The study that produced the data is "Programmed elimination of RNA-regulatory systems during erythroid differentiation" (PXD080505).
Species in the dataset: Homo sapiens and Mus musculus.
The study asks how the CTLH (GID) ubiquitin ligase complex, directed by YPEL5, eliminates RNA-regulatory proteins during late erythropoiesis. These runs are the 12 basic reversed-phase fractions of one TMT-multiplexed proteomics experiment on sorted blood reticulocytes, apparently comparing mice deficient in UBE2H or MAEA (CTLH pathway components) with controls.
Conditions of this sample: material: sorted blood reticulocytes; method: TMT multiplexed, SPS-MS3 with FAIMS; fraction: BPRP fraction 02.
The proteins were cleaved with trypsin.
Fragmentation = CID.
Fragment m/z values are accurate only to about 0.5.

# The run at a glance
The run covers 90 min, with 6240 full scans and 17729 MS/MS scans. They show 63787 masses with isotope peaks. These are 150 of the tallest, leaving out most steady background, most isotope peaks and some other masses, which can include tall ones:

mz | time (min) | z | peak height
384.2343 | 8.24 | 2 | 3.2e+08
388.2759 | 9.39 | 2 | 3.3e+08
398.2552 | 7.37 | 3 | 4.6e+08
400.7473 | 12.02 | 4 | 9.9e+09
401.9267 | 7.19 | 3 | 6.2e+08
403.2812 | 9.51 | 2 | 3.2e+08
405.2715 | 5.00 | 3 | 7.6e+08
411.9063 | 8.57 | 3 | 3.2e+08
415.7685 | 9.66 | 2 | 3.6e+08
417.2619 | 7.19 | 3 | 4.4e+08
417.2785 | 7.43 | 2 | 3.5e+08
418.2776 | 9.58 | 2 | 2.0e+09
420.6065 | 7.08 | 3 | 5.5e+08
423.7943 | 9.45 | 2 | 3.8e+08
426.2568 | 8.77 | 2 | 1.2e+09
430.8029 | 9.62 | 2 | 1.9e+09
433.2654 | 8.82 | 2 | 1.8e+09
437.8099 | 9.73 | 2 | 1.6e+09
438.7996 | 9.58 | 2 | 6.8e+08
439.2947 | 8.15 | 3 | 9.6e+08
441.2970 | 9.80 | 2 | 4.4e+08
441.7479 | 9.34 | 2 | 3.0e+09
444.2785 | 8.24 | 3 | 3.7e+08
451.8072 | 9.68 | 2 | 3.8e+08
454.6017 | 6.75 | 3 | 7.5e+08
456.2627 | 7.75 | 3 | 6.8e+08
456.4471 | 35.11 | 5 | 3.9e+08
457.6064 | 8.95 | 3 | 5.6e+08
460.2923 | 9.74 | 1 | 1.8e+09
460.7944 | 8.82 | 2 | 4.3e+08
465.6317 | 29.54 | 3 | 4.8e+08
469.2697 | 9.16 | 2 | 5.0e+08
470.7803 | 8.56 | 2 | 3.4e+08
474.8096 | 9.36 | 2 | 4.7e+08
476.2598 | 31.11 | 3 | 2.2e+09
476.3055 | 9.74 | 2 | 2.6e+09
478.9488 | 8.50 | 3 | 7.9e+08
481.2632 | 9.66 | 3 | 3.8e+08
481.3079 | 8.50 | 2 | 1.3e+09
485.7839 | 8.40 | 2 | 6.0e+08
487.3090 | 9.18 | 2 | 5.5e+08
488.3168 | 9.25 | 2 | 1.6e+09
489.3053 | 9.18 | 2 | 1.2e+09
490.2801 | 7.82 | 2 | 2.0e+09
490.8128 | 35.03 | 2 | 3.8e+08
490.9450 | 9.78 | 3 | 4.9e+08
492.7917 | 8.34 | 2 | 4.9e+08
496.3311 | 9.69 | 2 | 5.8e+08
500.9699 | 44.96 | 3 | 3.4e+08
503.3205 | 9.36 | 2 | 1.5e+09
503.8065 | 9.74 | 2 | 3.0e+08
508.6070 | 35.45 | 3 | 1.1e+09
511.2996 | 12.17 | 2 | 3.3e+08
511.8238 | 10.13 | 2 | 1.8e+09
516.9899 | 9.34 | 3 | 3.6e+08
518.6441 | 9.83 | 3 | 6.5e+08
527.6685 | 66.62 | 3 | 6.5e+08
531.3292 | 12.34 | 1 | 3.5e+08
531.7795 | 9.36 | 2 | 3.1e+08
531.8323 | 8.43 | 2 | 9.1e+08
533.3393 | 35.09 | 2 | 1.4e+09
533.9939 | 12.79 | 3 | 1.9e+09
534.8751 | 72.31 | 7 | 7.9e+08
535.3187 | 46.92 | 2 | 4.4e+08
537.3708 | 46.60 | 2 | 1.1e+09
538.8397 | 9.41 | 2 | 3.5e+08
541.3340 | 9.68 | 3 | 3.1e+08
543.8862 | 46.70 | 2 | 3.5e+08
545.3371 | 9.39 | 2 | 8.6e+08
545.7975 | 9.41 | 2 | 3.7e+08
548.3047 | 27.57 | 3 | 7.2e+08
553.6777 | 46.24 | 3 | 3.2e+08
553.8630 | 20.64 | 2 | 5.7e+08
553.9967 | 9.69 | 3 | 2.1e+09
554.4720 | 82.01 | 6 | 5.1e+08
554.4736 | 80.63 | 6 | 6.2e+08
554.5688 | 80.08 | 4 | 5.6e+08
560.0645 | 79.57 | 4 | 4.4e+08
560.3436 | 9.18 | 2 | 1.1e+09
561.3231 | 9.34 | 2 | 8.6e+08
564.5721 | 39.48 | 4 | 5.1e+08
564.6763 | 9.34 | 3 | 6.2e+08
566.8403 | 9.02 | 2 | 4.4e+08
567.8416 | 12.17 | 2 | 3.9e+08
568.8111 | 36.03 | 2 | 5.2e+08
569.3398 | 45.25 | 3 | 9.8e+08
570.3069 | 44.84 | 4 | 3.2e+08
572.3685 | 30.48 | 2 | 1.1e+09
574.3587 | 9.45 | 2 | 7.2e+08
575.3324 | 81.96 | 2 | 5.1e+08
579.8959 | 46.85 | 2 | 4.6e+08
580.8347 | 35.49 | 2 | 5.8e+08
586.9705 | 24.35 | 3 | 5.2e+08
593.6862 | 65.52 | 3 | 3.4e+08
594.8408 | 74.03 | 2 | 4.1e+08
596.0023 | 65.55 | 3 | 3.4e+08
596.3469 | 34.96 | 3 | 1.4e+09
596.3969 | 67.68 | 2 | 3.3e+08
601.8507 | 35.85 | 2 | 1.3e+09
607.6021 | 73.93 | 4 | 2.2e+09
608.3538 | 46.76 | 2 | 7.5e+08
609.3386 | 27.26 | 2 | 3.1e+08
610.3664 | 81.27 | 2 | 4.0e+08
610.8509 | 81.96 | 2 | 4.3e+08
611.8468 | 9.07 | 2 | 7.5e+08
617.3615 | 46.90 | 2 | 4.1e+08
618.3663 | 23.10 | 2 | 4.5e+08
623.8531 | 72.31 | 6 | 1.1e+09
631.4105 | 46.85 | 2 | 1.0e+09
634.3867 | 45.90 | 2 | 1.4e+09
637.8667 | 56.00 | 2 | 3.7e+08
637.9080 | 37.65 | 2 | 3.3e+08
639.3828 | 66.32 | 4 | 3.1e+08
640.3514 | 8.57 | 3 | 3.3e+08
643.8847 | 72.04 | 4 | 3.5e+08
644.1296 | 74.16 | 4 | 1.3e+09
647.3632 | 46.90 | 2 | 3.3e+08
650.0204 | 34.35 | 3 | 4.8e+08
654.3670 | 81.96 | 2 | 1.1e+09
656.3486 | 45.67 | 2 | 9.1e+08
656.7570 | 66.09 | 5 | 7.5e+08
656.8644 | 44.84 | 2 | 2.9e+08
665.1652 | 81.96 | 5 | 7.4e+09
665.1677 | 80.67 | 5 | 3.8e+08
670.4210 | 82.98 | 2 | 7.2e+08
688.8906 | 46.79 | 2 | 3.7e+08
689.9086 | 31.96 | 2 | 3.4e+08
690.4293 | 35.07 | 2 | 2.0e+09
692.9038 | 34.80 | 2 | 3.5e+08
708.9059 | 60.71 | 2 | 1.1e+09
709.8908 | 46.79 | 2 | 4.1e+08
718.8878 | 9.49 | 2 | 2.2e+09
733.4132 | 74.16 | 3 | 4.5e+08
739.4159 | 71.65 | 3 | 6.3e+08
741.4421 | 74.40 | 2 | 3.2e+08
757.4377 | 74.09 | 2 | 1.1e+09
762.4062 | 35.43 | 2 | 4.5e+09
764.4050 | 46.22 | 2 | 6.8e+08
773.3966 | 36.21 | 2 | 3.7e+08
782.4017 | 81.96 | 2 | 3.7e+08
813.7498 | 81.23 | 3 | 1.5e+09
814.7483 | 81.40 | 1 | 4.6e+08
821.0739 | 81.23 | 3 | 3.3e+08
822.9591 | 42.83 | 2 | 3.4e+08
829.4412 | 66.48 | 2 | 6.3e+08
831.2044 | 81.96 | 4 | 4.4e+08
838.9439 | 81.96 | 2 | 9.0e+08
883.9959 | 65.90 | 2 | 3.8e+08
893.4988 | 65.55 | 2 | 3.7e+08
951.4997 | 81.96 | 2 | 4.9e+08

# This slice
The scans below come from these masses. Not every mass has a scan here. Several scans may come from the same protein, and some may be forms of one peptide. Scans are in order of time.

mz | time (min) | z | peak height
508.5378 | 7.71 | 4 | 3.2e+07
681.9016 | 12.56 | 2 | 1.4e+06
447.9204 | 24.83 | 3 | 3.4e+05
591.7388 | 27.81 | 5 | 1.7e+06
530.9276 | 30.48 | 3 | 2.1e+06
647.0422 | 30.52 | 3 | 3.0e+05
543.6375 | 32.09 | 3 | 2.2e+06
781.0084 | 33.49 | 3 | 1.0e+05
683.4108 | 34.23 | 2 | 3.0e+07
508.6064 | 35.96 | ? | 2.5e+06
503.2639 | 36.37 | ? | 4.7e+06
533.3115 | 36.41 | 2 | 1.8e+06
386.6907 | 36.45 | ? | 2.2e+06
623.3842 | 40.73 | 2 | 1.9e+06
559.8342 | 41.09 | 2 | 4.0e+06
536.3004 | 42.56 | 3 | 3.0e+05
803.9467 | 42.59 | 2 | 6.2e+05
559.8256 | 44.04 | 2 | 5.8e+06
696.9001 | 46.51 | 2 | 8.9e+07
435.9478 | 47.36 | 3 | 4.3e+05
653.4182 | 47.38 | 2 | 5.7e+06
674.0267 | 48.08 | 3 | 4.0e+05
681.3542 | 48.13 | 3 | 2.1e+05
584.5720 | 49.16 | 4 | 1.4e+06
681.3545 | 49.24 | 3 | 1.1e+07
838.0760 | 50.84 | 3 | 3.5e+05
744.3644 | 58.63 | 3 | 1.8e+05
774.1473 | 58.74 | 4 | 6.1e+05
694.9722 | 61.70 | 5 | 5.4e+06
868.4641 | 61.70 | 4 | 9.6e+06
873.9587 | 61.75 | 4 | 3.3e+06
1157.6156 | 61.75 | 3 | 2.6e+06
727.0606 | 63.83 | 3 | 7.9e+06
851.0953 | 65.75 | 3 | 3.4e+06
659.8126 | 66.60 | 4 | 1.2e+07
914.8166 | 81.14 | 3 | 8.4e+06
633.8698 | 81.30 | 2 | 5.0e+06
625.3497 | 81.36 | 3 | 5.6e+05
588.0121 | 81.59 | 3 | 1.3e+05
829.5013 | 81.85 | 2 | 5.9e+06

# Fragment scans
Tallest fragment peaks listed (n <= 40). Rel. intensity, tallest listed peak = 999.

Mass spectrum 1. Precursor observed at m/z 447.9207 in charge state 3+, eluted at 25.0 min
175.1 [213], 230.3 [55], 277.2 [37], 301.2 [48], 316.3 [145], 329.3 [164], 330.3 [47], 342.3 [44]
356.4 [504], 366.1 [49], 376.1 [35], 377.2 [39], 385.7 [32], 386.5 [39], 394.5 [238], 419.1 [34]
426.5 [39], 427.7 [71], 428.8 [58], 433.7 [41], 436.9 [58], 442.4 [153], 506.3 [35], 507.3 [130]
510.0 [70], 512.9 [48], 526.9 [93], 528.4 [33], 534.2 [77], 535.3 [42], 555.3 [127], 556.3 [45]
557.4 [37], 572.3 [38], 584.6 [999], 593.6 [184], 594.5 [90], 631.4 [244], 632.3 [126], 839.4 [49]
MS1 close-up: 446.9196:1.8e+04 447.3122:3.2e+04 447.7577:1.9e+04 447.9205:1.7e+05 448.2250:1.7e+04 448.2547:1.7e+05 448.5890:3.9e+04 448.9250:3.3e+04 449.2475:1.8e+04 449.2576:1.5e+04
Assignments:
mz,ion
175.1,y1
534.2,y4
631.4,y5
316.3,y5(2+)
394.5,y6(2+)
507.3,y8(2+)
329.3,b1
555.3,b3
356.4,b4(2+)
526.9,b7(2+)
584.6,b8(2+)
419.1,y3-H2O
301.2,a1
556.3,b3 13C
632.3,y5 13C
Ranking:
- (tmt)-VPERPPFDR [99%]
Source protein: Rho GTPase-activating protein 18 (Arhgap18, Q8K0Q5)

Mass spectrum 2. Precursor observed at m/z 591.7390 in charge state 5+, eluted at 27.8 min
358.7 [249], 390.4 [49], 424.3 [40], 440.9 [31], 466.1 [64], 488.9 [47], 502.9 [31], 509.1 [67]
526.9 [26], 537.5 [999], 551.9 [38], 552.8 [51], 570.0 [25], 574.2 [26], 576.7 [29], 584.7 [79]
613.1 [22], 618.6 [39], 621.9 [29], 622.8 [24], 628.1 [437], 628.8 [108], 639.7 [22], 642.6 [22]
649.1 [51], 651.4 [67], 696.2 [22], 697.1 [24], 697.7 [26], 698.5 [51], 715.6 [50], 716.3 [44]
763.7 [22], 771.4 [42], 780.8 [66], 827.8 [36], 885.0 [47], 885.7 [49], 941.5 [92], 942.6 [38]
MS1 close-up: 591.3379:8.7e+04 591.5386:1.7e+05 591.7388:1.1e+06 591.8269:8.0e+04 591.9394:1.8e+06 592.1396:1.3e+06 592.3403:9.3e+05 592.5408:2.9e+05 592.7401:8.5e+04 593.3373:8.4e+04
Assignments:
mz,ion
537.5,y5(2+)
698.5,b8(2+)
628.1,b12(3+)
941.5,b4 or b12(2+)
Ranking:
- K(tmt)EPK(tmt)PEPMEEDLPENK(tmt)K(tmt) [80%]
- (tmt)-KEPK(tmt)PEPMEEDLPENK(tmt)K(tmt) [15%]
Source protein: Stress-induced-phosphoprotein 1 (Stip1, Q60864)

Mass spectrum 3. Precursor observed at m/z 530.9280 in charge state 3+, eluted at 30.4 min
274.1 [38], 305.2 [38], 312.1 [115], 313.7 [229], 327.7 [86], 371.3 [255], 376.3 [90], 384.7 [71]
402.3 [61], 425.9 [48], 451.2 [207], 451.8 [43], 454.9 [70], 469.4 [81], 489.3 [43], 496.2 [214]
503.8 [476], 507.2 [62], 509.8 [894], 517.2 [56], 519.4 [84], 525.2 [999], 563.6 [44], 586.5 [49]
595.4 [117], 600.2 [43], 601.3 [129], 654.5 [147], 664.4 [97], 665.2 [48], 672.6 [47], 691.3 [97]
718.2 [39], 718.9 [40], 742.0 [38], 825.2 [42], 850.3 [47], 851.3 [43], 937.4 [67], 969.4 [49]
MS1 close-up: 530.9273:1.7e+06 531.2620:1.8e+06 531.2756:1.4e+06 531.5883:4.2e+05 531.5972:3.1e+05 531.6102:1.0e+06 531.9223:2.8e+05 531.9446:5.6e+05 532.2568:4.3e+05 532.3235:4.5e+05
Assignments:
mz,ion
402.3,y3
664.4,y5
850.3,y6
425.9,y6(2+)
937.4,y7
469.4,y7(2+)
654.5,b3
327.7,b3(2+)
371.3,b4(2+)
595.4,b7(2+)
489.3,a2
525.2,precursor-H2O(3+)
665.2,y5 13C
Ranking:
- (tmt)-TWHSWM(ox)DNIR [95%]
Source protein: Valine--tRNA ligase (Vars1, Q9Z1Q9)

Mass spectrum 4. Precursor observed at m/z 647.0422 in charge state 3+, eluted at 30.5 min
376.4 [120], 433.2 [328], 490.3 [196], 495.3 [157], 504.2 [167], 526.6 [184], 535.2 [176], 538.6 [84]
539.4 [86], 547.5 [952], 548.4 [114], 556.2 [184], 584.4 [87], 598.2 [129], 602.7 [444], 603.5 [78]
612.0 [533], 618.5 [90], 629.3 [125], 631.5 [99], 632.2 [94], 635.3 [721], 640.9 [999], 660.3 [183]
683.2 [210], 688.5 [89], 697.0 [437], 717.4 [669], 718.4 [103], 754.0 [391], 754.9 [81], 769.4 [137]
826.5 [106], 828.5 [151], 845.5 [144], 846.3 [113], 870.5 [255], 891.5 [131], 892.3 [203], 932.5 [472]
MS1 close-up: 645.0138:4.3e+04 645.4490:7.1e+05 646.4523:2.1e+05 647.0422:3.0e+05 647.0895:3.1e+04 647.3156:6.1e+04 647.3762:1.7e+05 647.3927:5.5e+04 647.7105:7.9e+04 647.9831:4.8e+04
Assignments:
mz,ion
433.2,y2
660.3,y4
717.4,y5
845.5,y6
932.5,y7
535.2,y8(2+)
584.4,b3
769.4,b5
870.5,b6
504.2,b7(2+)
612.0,b9(2+)
697.0,b11(2+)
754.0,b12(2+)
495.3,b7-H2O(2+)
602.7,b9-H2O(2+)
631.5,b10-H2O(2+)
547.5,b8(2+) or y3
718.4,y5 13C
Ranking:
- (tmt)-LQLGQTHSQGLNGK(tmt) [99%]
Source protein: 3'-5' exoribonuclease HELZ2 (Helz2, E9QAM5)

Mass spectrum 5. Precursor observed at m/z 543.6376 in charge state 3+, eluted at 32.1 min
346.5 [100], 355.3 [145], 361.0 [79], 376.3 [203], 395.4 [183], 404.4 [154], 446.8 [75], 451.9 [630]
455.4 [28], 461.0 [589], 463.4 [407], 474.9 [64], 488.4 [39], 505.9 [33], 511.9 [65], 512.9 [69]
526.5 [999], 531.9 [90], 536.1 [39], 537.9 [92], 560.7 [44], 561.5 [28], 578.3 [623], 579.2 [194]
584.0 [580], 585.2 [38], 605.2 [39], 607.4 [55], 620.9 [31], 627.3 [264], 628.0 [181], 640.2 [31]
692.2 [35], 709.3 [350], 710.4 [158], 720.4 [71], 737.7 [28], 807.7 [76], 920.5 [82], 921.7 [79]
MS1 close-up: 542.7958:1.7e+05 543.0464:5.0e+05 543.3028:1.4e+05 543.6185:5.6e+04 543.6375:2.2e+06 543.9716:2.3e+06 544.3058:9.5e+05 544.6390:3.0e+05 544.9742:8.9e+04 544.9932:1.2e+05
Assignments:
mz,ion
376.3,y1
463.4,y2
578.3,y3
709.3,y4
355.3,y4(2+)
455.4,y6(2+)
511.9,y7(2+)
607.4,b5
720.4,b6
404.4,b7(2+)
920.5,b8
461.0,b8(2+)
526.5,b9(2+)
584.0,b10(2+)
627.3,b11(2+)
395.4,b7-H2O(2+)
451.9,b8-H2O(2+)
537.9,precursor-H2O(3+)
579.2,y3 13C
710.4,y4 13C
Ranking:
- HRLEAISIMDSK(tmt) [99%]
Source protein: Valine--tRNA ligase (Vars1, Q9Z1Q9)

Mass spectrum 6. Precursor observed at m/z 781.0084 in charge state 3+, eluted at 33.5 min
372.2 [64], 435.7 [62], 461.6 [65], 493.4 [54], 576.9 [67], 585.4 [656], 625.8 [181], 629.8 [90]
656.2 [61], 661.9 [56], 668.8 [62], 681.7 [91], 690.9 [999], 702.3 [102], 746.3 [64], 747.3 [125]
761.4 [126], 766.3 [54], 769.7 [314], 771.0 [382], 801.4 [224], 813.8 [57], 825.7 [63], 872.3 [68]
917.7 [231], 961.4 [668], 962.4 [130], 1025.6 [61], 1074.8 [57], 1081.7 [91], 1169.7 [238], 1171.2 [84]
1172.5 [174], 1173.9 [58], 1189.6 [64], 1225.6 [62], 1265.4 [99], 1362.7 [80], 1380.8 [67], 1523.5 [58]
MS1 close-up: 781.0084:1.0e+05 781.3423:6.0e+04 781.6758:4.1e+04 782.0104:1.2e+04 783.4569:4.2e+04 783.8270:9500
Assignments:
mz,ion
493.4,y8(2+)
1169.7,y10
585.4,y10(2+)
1380.8,y12
690.9,y12(2+)
771.0,y13(2+)
702.3,b4
801.4,b5
961.4,b6
1172.5,b8
917.7,b14(2+)
1362.7,y12-H2O
681.7,y12-H2O(2+)
1523.5,y13-NH3
962.4,b6 13C
Ranking:
- (tmt)-NGDWVC(cam)PNPSC(cam)GNM(ox)NFAR [90%]
Source protein: TAF15 RNA polymerase II, TATA box binding protein (TBP)-associated factor (Taf15, Q8BQ46)

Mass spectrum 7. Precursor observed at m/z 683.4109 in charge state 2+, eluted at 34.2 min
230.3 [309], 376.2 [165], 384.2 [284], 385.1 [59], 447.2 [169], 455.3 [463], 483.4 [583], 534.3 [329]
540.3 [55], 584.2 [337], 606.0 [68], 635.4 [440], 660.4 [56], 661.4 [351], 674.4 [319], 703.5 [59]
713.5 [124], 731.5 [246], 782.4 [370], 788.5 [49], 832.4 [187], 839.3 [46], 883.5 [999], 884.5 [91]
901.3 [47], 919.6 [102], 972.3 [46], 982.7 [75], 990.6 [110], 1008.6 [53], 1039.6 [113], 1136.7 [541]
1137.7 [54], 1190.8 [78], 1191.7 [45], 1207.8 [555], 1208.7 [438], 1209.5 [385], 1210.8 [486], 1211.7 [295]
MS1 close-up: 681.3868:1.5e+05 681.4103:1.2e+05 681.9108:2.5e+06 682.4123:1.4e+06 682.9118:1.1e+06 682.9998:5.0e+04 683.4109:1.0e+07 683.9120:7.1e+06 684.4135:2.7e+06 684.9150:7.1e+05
Assignments:
mz,ion
376.2,y1
447.2,y2
534.3,y3
635.4,y4
782.4,y5
883.5,y6
982.7,y7
1039.6,y8
384.2,b2
483.4,b3
584.2,b4
731.5,b5
832.4,b6
919.6,b7
990.6,b8
713.5,b5-H2O
901.3,b7-H2O
455.3,a3
703.5,a5
674.4,precursor-H2O(2+)
385.1,b2 13C
884.5,y6 13C
Ranking:
- (tmt)-PGVTFTSAK(tmt) [99%]
Source protein: (E3-independent) E2 ubiquitin-conjugating enzyme UBE2O (Ube2o, Q6ZPJ3)

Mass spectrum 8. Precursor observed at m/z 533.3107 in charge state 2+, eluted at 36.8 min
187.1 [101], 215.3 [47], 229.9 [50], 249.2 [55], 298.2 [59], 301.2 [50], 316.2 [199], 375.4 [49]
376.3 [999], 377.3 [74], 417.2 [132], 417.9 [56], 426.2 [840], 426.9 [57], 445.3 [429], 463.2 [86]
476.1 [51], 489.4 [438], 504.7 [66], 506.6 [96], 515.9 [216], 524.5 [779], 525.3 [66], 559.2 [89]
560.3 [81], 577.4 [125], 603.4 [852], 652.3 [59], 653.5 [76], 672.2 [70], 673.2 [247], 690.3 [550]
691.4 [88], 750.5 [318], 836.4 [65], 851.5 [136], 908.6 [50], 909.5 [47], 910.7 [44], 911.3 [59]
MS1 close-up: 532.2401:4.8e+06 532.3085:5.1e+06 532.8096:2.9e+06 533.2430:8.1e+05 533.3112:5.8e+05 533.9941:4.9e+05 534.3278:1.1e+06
Assignments:
mz,ion
376.3,y1
489.4,y2
603.4,y3
750.5,y4
851.5,y5
426.2,y5(2+)
316.2,b3
463.2,b4
577.4,b5
690.3,b6
417.2,y5-H2O(2+)
298.2,b3-H2O
445.3,b4-H2O
559.2,b5-H2O
187.1,a2
524.5,precursor-H2O(2+)
377.3,y1 13C
691.4,b6 13C
Ranking:
- DVTFNLK(tmt) [99%]
Source protein: Oxysterol-binding protein-related protein 9 (Osbpl9, A2A8Z1)

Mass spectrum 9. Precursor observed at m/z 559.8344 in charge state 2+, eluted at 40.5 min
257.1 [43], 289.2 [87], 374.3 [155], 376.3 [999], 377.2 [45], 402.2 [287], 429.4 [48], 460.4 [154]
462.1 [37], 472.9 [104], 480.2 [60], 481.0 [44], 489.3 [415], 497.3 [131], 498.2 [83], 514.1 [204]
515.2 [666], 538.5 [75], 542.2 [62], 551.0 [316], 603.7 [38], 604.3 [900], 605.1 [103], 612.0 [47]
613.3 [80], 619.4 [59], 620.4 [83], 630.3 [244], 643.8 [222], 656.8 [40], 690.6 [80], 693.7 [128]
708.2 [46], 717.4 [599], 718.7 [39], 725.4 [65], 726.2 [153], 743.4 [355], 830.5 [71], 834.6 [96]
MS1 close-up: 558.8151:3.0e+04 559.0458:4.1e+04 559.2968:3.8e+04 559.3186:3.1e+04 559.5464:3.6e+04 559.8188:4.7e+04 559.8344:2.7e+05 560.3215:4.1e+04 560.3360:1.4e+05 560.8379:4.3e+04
Assignments:
mz,ion
376.3,y1
489.3,y2
604.3,y3
717.4,y4
830.5,y5
472.9,y6(2+)
289.2,b3
402.2,b4
515.2,b5
630.3,b6
743.4,b7
497.3,b5-H2O
613.3,b6-NH3
725.4,b7-H2O
551.0,precursor-H2O(2+)
377.2,y1 13C
605.1,y3 13C
Ranking:
- SSNLLDLK(tmt) [99%]
Source protein: Histone-arginine methyltransferase CARM1 (Carm1, Q9WVG6)

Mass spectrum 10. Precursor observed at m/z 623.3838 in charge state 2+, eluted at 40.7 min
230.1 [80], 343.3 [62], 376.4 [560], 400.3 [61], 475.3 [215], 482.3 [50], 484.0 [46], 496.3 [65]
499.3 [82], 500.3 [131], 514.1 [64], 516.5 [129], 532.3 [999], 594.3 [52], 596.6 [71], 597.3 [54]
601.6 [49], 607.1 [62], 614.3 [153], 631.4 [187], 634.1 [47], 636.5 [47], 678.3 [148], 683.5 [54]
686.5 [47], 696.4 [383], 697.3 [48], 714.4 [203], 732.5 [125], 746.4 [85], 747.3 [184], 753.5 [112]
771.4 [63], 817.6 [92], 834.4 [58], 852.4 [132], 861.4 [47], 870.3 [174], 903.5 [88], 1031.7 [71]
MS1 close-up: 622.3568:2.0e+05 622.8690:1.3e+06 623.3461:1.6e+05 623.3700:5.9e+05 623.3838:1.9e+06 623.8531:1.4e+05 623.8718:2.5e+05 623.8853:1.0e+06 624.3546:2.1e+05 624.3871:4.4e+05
Assignments:
mz,ion
376.4,y1
475.3,y2
532.3,y3
631.4,y4
732.5,y5
861.4,y6
1031.7,y8
516.5,y8(2+)
714.4,b7
771.4,b8
870.3,b9
496.3,b5-H2O
597.3,b6-H2O
696.4,b7-H2O
753.5,b8-H2O
852.4,b9-H2O
697.3,b7-H2O 13C
Ranking:
- TIGLETVGVK(tmt) [99%]
Source protein: Thioredoxin reductase 1, cytoplasmic (Txnrd1, Q9JMH6)

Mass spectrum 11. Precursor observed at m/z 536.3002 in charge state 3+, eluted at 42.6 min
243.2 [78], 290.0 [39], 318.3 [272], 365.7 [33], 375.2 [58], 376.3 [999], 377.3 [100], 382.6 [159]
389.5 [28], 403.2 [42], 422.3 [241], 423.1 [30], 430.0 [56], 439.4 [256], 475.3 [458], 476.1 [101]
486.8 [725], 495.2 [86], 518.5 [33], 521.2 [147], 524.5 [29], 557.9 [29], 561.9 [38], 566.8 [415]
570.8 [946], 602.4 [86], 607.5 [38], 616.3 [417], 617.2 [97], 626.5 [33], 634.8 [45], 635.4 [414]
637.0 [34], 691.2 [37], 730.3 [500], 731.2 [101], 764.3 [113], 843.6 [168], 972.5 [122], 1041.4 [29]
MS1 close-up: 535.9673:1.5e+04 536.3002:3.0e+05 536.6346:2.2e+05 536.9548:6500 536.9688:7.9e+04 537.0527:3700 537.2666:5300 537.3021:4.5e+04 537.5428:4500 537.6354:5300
Assignments:
mz,ion
376.3,y1
475.3,y2
635.4,y3
318.3,y3(2+)
764.3,y4
382.6,y4(2+)
439.4,y5(2+)
524.5,y7(2+)
730.3,b5
365.7,b5(2+)
843.6,b6
422.3,b6(2+)
972.5,b7
486.8,b7(2+)
566.8,b8(2+)
616.3,b9(2+)
557.9,b8-H2O(2+)
377.3,y1 13C
476.1,y2 13C
731.2,b5 13C
Ranking:
- (tmt)-DNTGILEC(cam)VK(tmt) [99%]
Source protein: Mitochondrial outer membrane protein SLC25A46 (Slc25a46, Q9CQS4)

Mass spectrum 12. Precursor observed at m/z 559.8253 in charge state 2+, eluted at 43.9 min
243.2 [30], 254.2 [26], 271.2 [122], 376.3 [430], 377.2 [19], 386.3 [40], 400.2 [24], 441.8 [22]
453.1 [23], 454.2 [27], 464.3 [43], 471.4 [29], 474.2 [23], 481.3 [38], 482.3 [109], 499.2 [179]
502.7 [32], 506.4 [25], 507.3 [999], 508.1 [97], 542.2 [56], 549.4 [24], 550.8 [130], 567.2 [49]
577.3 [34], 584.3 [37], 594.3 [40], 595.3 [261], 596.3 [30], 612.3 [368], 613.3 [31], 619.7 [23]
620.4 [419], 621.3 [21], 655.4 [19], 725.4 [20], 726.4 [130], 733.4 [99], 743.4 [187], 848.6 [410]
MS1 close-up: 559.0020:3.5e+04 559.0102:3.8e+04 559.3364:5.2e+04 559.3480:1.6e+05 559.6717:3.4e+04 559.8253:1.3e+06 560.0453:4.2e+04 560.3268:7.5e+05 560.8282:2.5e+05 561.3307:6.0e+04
Assignments:
mz,ion
376.3,y1
507.3,y2
620.4,y3
733.4,y4
848.6,y5
271.2,b3
386.3,b4
499.2,b5
612.3,b6
743.4,b7
254.2,b3-NH3
481.3,b5-H2O
482.3,b5-NH3
594.3,b6-H2O
595.3,b6-NH3
725.4,b7-H2O
726.4,b7-NH3
243.2,a3
471.4,a5
584.3,a6
550.8,precursor-H2O(2+)
377.2,y1 13C
596.3,b6-NH3 13C
613.3,b6 13C
621.3,y3 13C
Ranking:
- NGVDLLMK(tmt) [99%]
Source protein: Actin-related protein 2/3 complex subunit 5 (Arpc5, Q9CPW4) (or a close relative)

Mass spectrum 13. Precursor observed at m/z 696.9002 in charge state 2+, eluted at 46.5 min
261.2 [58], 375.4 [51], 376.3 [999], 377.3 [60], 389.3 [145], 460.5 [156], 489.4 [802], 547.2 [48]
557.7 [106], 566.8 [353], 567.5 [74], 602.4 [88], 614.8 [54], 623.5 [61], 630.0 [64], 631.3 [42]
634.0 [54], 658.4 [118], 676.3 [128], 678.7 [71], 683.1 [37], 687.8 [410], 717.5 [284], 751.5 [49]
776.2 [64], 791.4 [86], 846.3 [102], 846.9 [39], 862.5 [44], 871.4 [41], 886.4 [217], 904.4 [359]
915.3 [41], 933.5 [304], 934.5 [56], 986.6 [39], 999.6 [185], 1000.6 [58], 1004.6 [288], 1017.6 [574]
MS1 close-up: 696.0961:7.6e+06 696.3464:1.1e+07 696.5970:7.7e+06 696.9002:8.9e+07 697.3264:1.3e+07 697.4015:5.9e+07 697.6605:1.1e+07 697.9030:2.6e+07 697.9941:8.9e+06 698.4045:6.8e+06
Assignments:
mz,ion
376.3,y1
489.4,y2
602.4,y3
717.5,y4
933.5,y6
1004.6,y7
566.8,y8(2+)
623.5,y9(2+)
261.2,b2
389.3,b3
547.2,b5
676.3,b6
791.4,b7
904.4,b8
1017.6,b9
986.6,y7-H2O
557.7,y8-H2O(2+)
658.4,b6-H2O
886.4,b8-H2O
999.6,b9-H2O
687.8,precursor-H2O(2+)
377.3,y1 13C
934.5,y6 13C
Ranking:
- FLQASEDLLK(tmt) [99%]
Source protein: Nucleoside diphosphate kinase (Nme1nme2, E9PZF0)

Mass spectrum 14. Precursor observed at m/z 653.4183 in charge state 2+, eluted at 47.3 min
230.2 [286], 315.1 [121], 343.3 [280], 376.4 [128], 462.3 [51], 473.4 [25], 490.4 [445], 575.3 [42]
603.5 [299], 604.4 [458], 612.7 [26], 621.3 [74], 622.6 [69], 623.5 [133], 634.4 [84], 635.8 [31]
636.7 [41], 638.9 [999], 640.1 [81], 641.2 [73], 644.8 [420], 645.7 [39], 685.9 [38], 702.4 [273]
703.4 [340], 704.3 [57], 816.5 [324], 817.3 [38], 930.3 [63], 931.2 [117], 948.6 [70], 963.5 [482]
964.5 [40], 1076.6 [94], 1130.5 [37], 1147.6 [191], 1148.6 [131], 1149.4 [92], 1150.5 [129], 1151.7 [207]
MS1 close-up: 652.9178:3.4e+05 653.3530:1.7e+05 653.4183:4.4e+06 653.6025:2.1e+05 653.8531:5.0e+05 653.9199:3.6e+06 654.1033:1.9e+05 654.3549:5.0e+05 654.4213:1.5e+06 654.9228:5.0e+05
Assignments:
mz,ion
376.4,y1
604.4,y3
703.4,y4
816.5,y5
963.5,y6
343.3,b1
603.5,b3
702.4,b4
930.3,b6
315.1,a1
462.3,a2
575.3,a3
490.4,y2 or b2
644.8,precursor-H2O(2+)
704.3,y4 13C
964.5,y6 13C
Ranking:
- (tmt)-LFLVNNK(tmt) [98%]
Source protein: Protein phosphatase 1 regulatory subunit 7 (Ppp1r7, Q3UM45)

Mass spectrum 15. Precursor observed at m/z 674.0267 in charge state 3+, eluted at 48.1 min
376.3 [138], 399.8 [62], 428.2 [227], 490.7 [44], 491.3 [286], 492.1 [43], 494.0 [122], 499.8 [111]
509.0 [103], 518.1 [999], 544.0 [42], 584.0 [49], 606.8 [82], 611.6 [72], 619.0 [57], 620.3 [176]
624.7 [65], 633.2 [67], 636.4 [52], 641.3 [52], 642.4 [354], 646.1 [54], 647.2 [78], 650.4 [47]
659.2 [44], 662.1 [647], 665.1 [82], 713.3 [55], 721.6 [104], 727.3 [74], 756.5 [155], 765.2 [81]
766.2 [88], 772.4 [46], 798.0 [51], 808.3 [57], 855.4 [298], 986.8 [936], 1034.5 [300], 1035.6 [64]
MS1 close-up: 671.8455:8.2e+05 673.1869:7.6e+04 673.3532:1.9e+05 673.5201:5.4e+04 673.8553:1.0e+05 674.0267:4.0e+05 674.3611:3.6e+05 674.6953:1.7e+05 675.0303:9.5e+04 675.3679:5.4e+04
Assignments:
mz,ion
376.3,y1
491.3,y2
620.3,y3
721.6,y4
808.3,y5
1034.5,y7
518.1,y7(2+)
727.3,b5
855.4,b7
428.2,b7(2+)
986.8,b8
494.0,b8(2+)
606.8,b10(2+)
650.4,b11(2+)
765.2,b13(2+)
509.0,y7-H2O(2+)
756.5,b13-H2O(2+)
492.1,y2 13C
1035.6,y7 13C
Ranking:
- (tmt)-AALLEAGMPESTEDK(tmt) [99%]
Source protein: (E3-independent) E2 ubiquitin-conjugating enzyme UBE2O (Ube2o, Q6ZPJ3)

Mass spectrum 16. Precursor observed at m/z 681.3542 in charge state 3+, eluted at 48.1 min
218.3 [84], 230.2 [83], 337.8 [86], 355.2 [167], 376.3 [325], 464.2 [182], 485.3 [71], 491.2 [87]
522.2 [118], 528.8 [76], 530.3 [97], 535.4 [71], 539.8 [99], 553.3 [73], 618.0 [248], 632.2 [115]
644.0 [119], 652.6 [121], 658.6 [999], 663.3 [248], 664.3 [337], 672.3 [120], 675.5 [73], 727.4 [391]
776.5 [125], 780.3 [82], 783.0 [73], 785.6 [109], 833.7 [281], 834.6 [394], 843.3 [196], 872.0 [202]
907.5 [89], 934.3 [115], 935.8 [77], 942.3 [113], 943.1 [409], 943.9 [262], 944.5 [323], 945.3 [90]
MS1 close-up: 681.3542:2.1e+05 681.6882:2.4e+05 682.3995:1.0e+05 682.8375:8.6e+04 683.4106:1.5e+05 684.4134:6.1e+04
Assignments:
mz,ion
376.3,y1
491.2,y2
528.8,y7(2+)
658.6,y10(2+)
485.3,b3
727.4,b5
618.0,b10(2+)
776.5,b13(2+)
652.6,b11-H2O(2+)
675.5,precursor-H2O(3+)
Ranking:
- (tmt)-AALLEAGMPESTEDK(tmt), carrying a sodium ion in place of a proton (+21.982 Da) at an undetermined site [40%]
Source protein: (E3-independent) E2 ubiquitin-conjugating enzyme UBE2O (Ube2o, Q6ZPJ3), if the peptide is right

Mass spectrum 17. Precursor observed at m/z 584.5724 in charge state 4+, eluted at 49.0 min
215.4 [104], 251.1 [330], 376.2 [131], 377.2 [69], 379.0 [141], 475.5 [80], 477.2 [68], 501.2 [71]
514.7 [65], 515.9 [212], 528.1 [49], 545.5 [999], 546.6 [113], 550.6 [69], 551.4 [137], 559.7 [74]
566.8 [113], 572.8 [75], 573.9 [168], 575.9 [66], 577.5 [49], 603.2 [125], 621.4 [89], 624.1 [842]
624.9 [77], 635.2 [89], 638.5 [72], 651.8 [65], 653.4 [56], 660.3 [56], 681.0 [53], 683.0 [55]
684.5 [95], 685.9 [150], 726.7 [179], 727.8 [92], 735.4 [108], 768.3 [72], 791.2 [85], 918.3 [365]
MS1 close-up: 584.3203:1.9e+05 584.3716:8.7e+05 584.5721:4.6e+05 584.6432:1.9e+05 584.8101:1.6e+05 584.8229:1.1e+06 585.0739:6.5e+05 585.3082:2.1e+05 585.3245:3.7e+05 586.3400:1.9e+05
Assignments: none made
Ranking: unidentified

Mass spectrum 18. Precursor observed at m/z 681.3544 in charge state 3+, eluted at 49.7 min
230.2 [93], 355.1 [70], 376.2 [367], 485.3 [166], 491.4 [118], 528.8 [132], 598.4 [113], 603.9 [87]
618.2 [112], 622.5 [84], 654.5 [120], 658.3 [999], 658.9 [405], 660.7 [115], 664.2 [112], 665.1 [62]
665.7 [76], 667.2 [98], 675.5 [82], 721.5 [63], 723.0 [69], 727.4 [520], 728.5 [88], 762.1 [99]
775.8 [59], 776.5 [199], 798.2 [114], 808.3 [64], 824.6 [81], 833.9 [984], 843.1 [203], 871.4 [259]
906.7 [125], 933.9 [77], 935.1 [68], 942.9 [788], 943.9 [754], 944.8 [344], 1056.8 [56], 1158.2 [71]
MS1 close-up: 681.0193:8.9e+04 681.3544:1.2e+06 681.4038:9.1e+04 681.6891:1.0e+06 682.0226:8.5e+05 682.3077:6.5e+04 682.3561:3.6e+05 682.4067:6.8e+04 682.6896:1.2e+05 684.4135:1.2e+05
Relative to scan 15, the neutral mass is about 21.98 Da heavier. Shared peaks include that scan's b5, y1, y2 and y4. Shifted by that mass, divided by the ion's charge: scan 15's b10(2+) to 618.2, b13(2+) to 776.5, y7(2+) to 528.8.
Assignments:
mz,ion
376.2,y1
491.4,y2
721.5,y4
528.8,y7(2+)
658.3,y10(2+)
723.0,y11(2+)
871.4,y14(2+)
485.3,b3
598.4,b4
727.4,b5
618.2,b10(2+)
776.5,b13(2+)
833.9,b14(2+)
675.5,precursor-H2O(3+)
728.5,b5 13C
Ranking:
- (tmt)-AALLEAGMPESTEDK(tmt) with a sodium ion in place of a proton (+21.982 Da) (unlocalised) [90%]
Source protein: (E3-independent) E2 ubiquitin-conjugating enzyme UBE2O (Ube2o, Q6ZPJ3)

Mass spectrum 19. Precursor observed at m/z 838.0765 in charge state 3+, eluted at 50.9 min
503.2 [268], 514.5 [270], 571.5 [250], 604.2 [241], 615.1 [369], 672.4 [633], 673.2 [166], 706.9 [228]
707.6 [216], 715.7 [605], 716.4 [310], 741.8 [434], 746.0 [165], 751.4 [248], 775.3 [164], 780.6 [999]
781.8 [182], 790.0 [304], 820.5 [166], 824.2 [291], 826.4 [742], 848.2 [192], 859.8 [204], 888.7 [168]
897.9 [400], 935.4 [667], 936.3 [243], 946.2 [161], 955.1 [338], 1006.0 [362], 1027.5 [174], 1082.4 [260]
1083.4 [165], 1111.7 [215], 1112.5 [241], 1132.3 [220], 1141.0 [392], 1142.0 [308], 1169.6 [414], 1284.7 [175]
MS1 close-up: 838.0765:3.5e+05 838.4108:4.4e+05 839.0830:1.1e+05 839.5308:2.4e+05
Assignments:
mz,ion
503.2,y5
604.2,y6
848.2,y8
935.4,y9
1082.4,y10
751.4,b5
1027.5,b7
514.5,b7(2+)
571.5,b8(2+)
615.1,b9(2+)
672.4,b10(2+)
715.7,b11(2+)
897.9,b14(2+)
955.1,b15(2+)
1141.0,b19(2+)
706.9,b11-H2O(2+)
1169.6,b20(2+) or y11
936.3,y9 13C
1083.4,y10 13C
Ranking:
- (tmt)-AHSLLFENSDSFSEDTGTLGR [99%]
Source protein: Phosphatase and actin regulator 4 (Phactr4, Q501J7)

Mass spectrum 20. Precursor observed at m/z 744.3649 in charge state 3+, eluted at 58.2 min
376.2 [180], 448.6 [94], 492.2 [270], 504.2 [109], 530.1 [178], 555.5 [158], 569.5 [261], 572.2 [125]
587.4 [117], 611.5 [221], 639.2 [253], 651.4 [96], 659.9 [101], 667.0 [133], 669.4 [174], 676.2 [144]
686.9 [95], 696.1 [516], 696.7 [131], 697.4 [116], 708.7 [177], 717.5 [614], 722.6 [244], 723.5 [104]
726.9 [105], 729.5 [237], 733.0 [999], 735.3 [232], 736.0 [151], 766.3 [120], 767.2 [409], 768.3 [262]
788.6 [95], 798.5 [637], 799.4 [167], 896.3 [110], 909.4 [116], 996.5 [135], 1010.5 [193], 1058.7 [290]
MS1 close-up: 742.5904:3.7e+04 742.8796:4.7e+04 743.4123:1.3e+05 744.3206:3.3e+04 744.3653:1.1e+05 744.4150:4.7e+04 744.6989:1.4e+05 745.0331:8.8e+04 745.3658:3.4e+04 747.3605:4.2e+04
Assignments:
mz,ion
492.2,y4
639.2,y5
696.1,y6
767.2,y7
896.3,y8
448.6,y8(2+)
1010.5,y9
587.4,y10(2+)
717.5,y12(2+)
555.5,b3
669.4,b4
798.5,b5
1058.7,b7
611.5,b8(2+)
733.0,b10(2+)
651.4,b4-H2O
799.4,b5 13C
Ranking:
- (tmt)-ILVNEPYYNEAGFDSDR [99%]
Source protein: (E3-independent) E2 ubiquitin-conjugating enzyme UBE2O (Ube2o, Q6ZPJ3)

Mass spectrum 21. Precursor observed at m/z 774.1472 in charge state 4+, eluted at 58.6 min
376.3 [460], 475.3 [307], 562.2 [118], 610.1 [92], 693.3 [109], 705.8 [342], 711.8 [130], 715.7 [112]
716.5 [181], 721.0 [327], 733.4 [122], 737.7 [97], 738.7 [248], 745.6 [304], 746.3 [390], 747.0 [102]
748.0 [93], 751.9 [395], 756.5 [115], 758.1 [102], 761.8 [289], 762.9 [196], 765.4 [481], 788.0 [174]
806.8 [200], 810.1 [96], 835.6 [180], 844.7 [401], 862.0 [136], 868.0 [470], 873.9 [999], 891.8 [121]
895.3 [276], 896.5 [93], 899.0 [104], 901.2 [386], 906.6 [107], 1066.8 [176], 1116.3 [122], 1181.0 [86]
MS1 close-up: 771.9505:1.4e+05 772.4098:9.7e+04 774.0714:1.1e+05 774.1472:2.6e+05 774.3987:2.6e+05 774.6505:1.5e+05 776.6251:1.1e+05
Assignments:
mz,ion
376.3,y1
475.3,y2
562.2,y3
733.4,y5
738.7,y11(2+)
810.1,b12(2+)
891.8,b13(2+)
1066.8,b16(2+)
711.8,b16(3+)
1181.0,b18(2+)
806.8,b19(3+)
844.7,b20(3+)
873.9,b21(3+)
716.5,y5-NH3
788.0,y12(2+) or b18(3+)
Ranking:
- (tmt)-EHFVFTDNDGQVYHLTVEGNSVK(tmt) [99%]
Source protein: WD repeat-containing protein 11 (Wdr11, Q8K1X1)

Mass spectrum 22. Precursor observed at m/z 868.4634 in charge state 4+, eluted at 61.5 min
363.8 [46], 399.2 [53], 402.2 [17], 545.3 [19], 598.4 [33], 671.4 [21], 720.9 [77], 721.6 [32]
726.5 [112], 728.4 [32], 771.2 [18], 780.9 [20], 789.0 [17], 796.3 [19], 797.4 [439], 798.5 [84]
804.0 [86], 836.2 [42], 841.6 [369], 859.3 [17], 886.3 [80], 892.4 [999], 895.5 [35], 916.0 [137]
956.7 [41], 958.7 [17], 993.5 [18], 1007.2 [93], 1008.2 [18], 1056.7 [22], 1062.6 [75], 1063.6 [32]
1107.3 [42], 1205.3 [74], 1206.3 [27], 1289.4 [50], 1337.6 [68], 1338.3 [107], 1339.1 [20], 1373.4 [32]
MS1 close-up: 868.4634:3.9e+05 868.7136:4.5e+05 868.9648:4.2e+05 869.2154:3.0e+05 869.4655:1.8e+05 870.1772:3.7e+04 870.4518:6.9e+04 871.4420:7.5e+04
Assignments:
mz,ion
728.4,y14(2+)
841.6,y16(2+)
956.7,y18(2+)
1007.2,y19(2+)
1056.7,y20(2+)
1107.3,y21(2+)
1205.3,y23(2+)
804.0,y23(3+)
1289.4,y25(2+)
1337.6,y26(2+)
1373.4,y27(2+)
916.0,y27(3+)
598.4,b4
726.5,b5
797.4,b6
399.2,b6(2+)
1062.6,b9
895.5,b16(2+)
892.4,y17(2+) or y26(3+)
798.5,b6 13C
1063.6,b9 13C
Ranking:
- (tmt)-TAPVQAPPAPVTVTETPEPAMPSGVYRPPGAR [90%]
Source protein: Protein CDV3 (Cdv3, Q4VAA2)

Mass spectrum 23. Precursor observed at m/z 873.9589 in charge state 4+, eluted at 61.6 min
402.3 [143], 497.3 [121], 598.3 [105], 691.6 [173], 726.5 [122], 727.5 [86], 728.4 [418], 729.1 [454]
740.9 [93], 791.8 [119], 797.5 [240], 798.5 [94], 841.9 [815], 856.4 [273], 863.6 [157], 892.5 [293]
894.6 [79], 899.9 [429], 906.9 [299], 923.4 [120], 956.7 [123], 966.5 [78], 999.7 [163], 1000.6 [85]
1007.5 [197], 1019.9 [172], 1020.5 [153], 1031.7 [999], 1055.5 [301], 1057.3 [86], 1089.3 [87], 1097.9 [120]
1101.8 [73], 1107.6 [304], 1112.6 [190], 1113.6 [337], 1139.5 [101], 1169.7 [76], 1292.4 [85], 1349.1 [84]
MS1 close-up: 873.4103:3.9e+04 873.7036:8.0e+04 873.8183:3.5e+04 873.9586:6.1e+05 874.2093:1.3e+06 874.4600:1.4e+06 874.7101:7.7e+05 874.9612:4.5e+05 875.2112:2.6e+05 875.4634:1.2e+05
Assignments:
mz,ion
497.3,y5
728.4,y14(2+)
841.9,y16(2+)
1349.1,y26(2+)
899.9,y26(3+)
923.4,y27(3+)
402.3,b2
598.3,b4
726.5,b5
797.5,b6
894.6,b7
906.9,b16(2+)
1019.9,b18(2+)
1139.5,y11-NH3
Ranking:
- (tmt)-TAPVQAPPAPVTVTETPEPAMPSGVYRPPGAR with a sodium ion in place of a proton (+21.982 Da); the site is not settled [40%]
Source protein: Protein CDV3 (Cdv3, Q4VAA2), if the peptide is right

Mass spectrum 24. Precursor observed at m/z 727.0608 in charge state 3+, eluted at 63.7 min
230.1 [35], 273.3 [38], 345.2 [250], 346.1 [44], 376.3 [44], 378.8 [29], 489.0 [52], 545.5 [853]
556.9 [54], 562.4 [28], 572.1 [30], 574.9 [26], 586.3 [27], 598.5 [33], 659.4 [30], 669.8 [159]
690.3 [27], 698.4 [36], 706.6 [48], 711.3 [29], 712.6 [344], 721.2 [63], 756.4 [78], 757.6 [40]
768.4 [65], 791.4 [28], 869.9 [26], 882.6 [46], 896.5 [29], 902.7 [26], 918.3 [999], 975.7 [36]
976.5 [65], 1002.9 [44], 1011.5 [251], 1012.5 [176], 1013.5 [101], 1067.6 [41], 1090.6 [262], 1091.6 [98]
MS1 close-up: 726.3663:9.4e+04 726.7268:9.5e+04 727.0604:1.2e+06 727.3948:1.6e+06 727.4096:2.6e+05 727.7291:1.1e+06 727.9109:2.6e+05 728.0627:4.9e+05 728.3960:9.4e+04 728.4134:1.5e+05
Assignments: none made
Ranking: no peptide assigned

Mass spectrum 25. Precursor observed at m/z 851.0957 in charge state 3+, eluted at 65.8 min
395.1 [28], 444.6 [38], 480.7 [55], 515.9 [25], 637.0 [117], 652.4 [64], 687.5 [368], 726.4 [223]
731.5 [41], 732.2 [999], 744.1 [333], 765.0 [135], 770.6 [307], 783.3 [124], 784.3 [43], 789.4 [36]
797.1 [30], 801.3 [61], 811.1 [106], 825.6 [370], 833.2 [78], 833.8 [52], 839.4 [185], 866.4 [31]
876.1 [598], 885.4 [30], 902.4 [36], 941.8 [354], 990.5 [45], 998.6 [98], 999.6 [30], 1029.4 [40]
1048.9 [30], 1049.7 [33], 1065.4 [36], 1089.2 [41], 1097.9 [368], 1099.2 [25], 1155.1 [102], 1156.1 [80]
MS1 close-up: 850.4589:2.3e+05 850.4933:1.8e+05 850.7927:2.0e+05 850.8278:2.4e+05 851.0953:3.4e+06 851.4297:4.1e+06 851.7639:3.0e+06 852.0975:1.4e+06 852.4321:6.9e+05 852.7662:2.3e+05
Assignments:
mz,ion
652.4,y3
789.4,y4
515.9,y7(2+)
637.0,y9(2+)
687.5,y10(2+)
744.1,y11(2+)
825.6,y12(2+)
876.1,y13(2+)
941.8,y14(2+)
998.6,y15(2+)
1048.9,y16(2+)
1097.9,y17(2+)
732.2,y17(3+)
1155.1,y18(2+)
770.6,y18(3+)
801.3,b7
902.4,b8
1065.4,b9
797.1,b14(2+)
783.3,b7-H2O
885.4,b8-NH3
Ranking:
- ELDPTNMTYITNQAAVHFEK(tmt) [99%]
Source protein: Stress-induced-phosphoprotein 1 (Stip1, Q60864)

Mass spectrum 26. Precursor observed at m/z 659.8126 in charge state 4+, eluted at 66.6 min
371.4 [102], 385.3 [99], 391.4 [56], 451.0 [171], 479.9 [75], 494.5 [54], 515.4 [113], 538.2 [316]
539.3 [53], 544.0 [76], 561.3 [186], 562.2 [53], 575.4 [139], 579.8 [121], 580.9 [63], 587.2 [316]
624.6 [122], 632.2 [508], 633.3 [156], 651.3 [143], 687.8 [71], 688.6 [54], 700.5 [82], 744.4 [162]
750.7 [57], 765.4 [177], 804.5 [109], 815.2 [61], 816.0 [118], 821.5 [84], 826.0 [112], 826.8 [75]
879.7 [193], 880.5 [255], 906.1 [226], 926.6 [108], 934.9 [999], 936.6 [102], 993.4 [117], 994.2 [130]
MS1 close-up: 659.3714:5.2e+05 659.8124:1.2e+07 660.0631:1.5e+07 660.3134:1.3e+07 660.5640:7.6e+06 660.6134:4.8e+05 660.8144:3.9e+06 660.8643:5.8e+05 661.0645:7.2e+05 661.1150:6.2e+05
Assignments:
mz,ion
538.2,y4
651.3,y5
765.4,y6
515.4,y8(2+)
579.8,y9(2+)
687.8,y11(2+)
744.4,y12(2+)
826.0,y13(2+)
906.1,y14(2+)
934.9,y15(2+)
561.3,b3
385.3,b5(2+)
575.4,b8(2+)
804.5,b12(2+)
936.6,b14(2+)
993.4,b15(2+)
632.2,b4 or b9(2+)
539.3,y4 13C
562.2,b3 13C
Ranking:
- (tmt)-TVMAHGC(cam)YLSEEELNIFSER with a sodium ion in place of a proton (+21.982 Da) (unlocalised) [90%]
Source protein: Guanine deaminase (Gda, Q9R111)

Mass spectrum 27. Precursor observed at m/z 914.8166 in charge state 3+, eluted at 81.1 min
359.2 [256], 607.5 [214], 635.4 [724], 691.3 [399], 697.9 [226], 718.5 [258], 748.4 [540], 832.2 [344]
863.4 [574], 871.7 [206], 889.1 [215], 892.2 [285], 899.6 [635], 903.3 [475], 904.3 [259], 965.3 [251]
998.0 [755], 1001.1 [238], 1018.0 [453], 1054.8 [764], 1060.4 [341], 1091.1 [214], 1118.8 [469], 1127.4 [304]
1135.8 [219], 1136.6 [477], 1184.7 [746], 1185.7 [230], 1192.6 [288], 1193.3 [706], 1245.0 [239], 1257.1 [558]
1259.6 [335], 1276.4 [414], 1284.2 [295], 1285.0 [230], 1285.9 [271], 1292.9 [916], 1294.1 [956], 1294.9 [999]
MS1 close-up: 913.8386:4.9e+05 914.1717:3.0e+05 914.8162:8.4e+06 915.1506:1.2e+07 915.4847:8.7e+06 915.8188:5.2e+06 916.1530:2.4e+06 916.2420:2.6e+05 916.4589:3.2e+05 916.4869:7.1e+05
Assignments:
mz,ion
718.5,y4
1259.6,y9
998.0,y16(2+)
1054.8,y17(2+)
1192.6,y19(2+)
359.2,b1
635.4,b3
748.4,b4
863.4,b13(2+)
892.2,b14(2+)
1127.4,b18(2+)
607.5,a3
Ranking:
- (tmt)-ELYLSNNGIEVIEGLENNNK(tmt) with a sodium ion in place of a proton (+21.982 Da); the site is not settled [40%]
Source protein: Protein phosphatase 1 regulatory subunit 7 (Ppp1r7, Q3UM45), if the peptide is right

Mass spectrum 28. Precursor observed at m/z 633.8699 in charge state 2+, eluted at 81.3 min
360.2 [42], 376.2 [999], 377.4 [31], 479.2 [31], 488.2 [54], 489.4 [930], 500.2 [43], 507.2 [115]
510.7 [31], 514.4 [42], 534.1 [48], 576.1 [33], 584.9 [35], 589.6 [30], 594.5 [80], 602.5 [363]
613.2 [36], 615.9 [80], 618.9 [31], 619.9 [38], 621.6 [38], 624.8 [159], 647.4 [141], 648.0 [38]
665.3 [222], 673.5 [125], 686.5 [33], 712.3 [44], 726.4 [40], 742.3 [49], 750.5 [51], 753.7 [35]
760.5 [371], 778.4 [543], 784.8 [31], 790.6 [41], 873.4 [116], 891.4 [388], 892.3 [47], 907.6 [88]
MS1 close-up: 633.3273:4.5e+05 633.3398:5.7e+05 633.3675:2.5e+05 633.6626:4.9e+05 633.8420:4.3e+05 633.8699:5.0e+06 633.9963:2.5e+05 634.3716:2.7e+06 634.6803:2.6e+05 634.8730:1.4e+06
Assignments:
mz,ion
376.2,y1
489.4,y2
602.5,y3
673.5,y4
760.5,y5
907.6,y6
360.2,b3
507.2,b4
665.3,b6
778.4,b7
891.4,b8
647.4,b6-H2O
873.4,b8-H2O
479.2,a4
624.8,precursor-H2O(2+)
377.4,y1 13C
892.3,b8 13C
Ranking:
- MDLFSALIK(tmt) [99%]
Source protein: (E3-independent) E2 ubiquitin-conjugating enzyme UBE2O (Ube2o, Q6ZPJ3)

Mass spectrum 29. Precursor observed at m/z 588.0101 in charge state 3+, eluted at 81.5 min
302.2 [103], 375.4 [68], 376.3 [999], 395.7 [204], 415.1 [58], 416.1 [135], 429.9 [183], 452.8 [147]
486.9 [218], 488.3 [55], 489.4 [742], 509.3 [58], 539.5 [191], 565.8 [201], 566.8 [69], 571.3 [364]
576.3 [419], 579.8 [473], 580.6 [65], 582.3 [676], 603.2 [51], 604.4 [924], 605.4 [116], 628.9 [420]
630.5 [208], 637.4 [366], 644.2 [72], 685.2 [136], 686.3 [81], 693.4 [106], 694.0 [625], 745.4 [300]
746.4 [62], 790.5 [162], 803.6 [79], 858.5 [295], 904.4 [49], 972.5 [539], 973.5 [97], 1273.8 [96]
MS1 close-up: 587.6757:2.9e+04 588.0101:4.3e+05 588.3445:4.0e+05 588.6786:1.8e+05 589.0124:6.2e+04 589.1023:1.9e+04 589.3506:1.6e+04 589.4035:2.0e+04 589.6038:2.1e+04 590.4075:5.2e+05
Assignments:
mz,ion
376.3,y1
489.4,y2
604.4,y3
790.5,y4
395.7,y4(2+)
904.4,y5
452.8,y5(2+)
509.3,y6(2+)
630.5,b4
745.4,b5
858.5,b6
429.9,b6(2+)
972.5,b7
486.9,b7(2+)
579.8,b8(2+)
1273.8,b9
637.4,b9(2+)
694.0,b10(2+)
582.3,precursor-H2O(3+)
605.4,y3 13C
746.4,b5 13C
973.5,b7 13C
Ranking:
- (tmt)-LSSIDLNWDLK(tmt) [99%]
Source protein: F-box only protein 42 (Fbxo42, Q6PDJ6)

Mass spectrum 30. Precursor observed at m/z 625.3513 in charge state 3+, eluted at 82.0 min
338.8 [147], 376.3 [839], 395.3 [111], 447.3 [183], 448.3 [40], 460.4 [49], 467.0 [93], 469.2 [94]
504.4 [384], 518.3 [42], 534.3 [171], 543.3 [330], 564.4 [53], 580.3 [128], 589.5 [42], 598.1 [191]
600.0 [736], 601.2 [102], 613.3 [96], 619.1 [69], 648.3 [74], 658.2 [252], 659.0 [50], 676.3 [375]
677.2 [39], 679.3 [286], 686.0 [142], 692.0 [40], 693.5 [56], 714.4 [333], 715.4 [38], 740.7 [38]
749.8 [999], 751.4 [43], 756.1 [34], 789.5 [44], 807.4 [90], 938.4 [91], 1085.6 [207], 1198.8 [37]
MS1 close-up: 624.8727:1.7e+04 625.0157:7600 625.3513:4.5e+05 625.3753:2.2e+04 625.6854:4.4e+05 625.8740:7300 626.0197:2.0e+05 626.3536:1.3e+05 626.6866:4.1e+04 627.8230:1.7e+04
Assignments:
mz,ion
376.3,y1
447.3,y2
504.4,y3
676.3,y5
338.8,y5(2+)
598.1,y9(2+)
648.3,y10(2+)
467.0,b5
580.3,b6
679.3,b7
807.4,b8
938.4,b9
1085.6,b10
543.3,b10(2+)
1198.8,b11
600.0,b11(2+)
686.0,b13(2+)
714.4,b14(2+)
749.8,b15(2+)
658.2,y5-H2O
589.5,y9-H2O(2+)
395.3,y6(2+) or b8-H2O(2+)
534.3,y8(2+) or b10-H2O(2+)
448.3,y2 13C
677.2,y5 13C
Ranking:
- LAGPQLVQMFIGDGAK(tmt) [99%]
Source protein: 26S proteasome regulatory subunit 6A (Psmc3, O88685)

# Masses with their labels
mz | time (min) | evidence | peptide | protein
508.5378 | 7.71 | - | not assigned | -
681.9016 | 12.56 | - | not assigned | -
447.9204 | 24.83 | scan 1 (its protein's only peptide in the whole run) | (tmt)-VPERPPFDR | Arhgap18 (rests on one peptide)
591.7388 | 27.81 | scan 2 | K(tmt)EPK(tmt)PEPMEEDLPENK(tmt)K(tmt) (site uncertain) | Stip1
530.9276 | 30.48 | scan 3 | (tmt)-TWHSWM(ox)DNIR | Vars1
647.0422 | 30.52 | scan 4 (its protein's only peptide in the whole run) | (tmt)-LQLGQTHSQGLNGK(tmt) | Helz2 (rests on one peptide)
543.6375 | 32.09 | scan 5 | HRLEAISIMDSK(tmt) | Vars1
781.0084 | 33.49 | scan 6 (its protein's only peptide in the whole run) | (tmt)-NGDWVC(cam)PNPSC(cam)GNM(ox)NFAR | Taf15 (rests on one peptide)
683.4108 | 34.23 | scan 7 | (tmt)-PGVTFTSAK(tmt) | Ube2o
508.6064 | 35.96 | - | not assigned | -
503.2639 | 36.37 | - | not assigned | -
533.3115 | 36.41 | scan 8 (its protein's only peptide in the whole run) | DVTFNLK(tmt) | Osbpl9 (rests on one peptide)
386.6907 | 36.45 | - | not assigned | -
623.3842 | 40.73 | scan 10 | TIGLETVGVK(tmt) | Txnrd1
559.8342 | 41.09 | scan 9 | SSNLLDLK(tmt) | Carm1
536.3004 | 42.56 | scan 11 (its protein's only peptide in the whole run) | (tmt)-DNTGILEC(cam)VK(tmt) | Slc25a46 (rests on one peptide)
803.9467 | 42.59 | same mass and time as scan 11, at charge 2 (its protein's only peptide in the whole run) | (tmt)-DNTGILEC(cam)VK(tmt) | Slc25a46 (rests on one peptide)
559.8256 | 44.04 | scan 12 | NGVDLLMK(tmt) | Arpc5 (or a close relative)
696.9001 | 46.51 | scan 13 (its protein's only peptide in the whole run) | FLQASEDLLK(tmt) | Nme1nme2 (rests on one peptide)
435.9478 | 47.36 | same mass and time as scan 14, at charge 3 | (tmt)-LFLVNNK(tmt) | Ppp1r7
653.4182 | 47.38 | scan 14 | (tmt)-LFLVNNK(tmt) | Ppp1r7
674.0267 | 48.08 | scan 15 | (tmt)-AALLEAGMPESTEDK(tmt) | Ube2o
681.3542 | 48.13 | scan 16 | (tmt)-AALLEAGMPESTEDK(tmt) plus a sodium ion in place of a proton (+21.982 Da), site not determined (only a guess) | Ube2o, if the peptide is right
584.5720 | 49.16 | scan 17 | not assigned | -
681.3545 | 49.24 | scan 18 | (tmt)-AALLEAGMPESTEDK(tmt) + a sodium ion in place of a proton (+21.982 Da) (site open) | Ube2o
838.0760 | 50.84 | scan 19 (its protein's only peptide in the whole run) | (tmt)-AHSLLFENSDSFSEDTGTLGR | Phactr4 (rests on one peptide)
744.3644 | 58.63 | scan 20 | (tmt)-ILVNEPYYNEAGFDSDR | Ube2o
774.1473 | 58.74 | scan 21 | (tmt)-EHFVFTDNDGQVYHLTVEGNSVK(tmt) | Wdr11
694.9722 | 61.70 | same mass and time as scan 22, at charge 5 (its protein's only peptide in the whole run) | (tmt)-TAPVQAPPAPVTVTETPEPAMPSGVYRPPGAR | Cdv3 (rests on one peptide)
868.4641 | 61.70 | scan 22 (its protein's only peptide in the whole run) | (tmt)-TAPVQAPPAPVTVTETPEPAMPSGVYRPPGAR | Cdv3 (rests on one peptide)
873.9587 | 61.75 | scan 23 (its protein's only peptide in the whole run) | (tmt)-TAPVQAPPAPVTVTETPEPAMPSGVYRPPGAR, carrying a sodium ion in place of a proton (+21.982 Da) at an undetermined site (only a guess) | Cdv3, if the peptide is right (rests on one peptide)
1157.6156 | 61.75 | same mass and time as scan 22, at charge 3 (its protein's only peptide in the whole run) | (tmt)-TAPVQAPPAPVTVTETPEPAMPSGVYRPPGAR | Cdv3 (rests on one peptide)
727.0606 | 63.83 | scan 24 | not assigned | -
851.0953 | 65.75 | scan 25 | ELDPTNMTYITNQAAVHFEK(tmt) | Stip1
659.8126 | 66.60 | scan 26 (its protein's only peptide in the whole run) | (tmt)-TVMAHGC(cam)YLSEEELNIFSER with a sodium ion in place of a proton (+21.982 Da); the site is not settled | Gda (rests on one peptide)
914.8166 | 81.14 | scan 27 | (tmt)-ELYLSNNGIEVIEGLENNNK(tmt) and a sodium ion in place of a proton (+21.982 Da), position not fixed by the fragments (only a guess) | Ppp1r7, if the peptide is right
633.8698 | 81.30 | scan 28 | MDLFSALIK(tmt) | Ube2o
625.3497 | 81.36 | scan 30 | LAGPQLVQMFIGDGAK(tmt) | Psmc3
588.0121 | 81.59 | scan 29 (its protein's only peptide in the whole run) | (tmt)-LSSIDLNWDLK(tmt) | Fbxo42 (rests on one peptide)
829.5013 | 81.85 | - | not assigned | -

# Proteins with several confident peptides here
- Scans 2 and 25: 2 peptides of Stress-induced-phosphoprotein 1 (Stip1, Q60864). These scans cover residues 207-223 and 253-272 of its 543 residues.
- Scans 3 and 5: 2 peptides of Valine--tRNA ligase (Vars1, Q9Z1Q9). These scans cover residues 606-617 and 707-716 of its 1263 residues.
- Scans 7, 15, 18, 20 and 28: 4 peptides of (E3-independent) E2 ubiquitin-conjugating enzyme UBE2O (Ube2o, Q6ZPJ3). These scans cover residues 914-922, 979-987, 1069-1085 and 1274-1288 of its 1288 residues. Scan 16 may belong here too.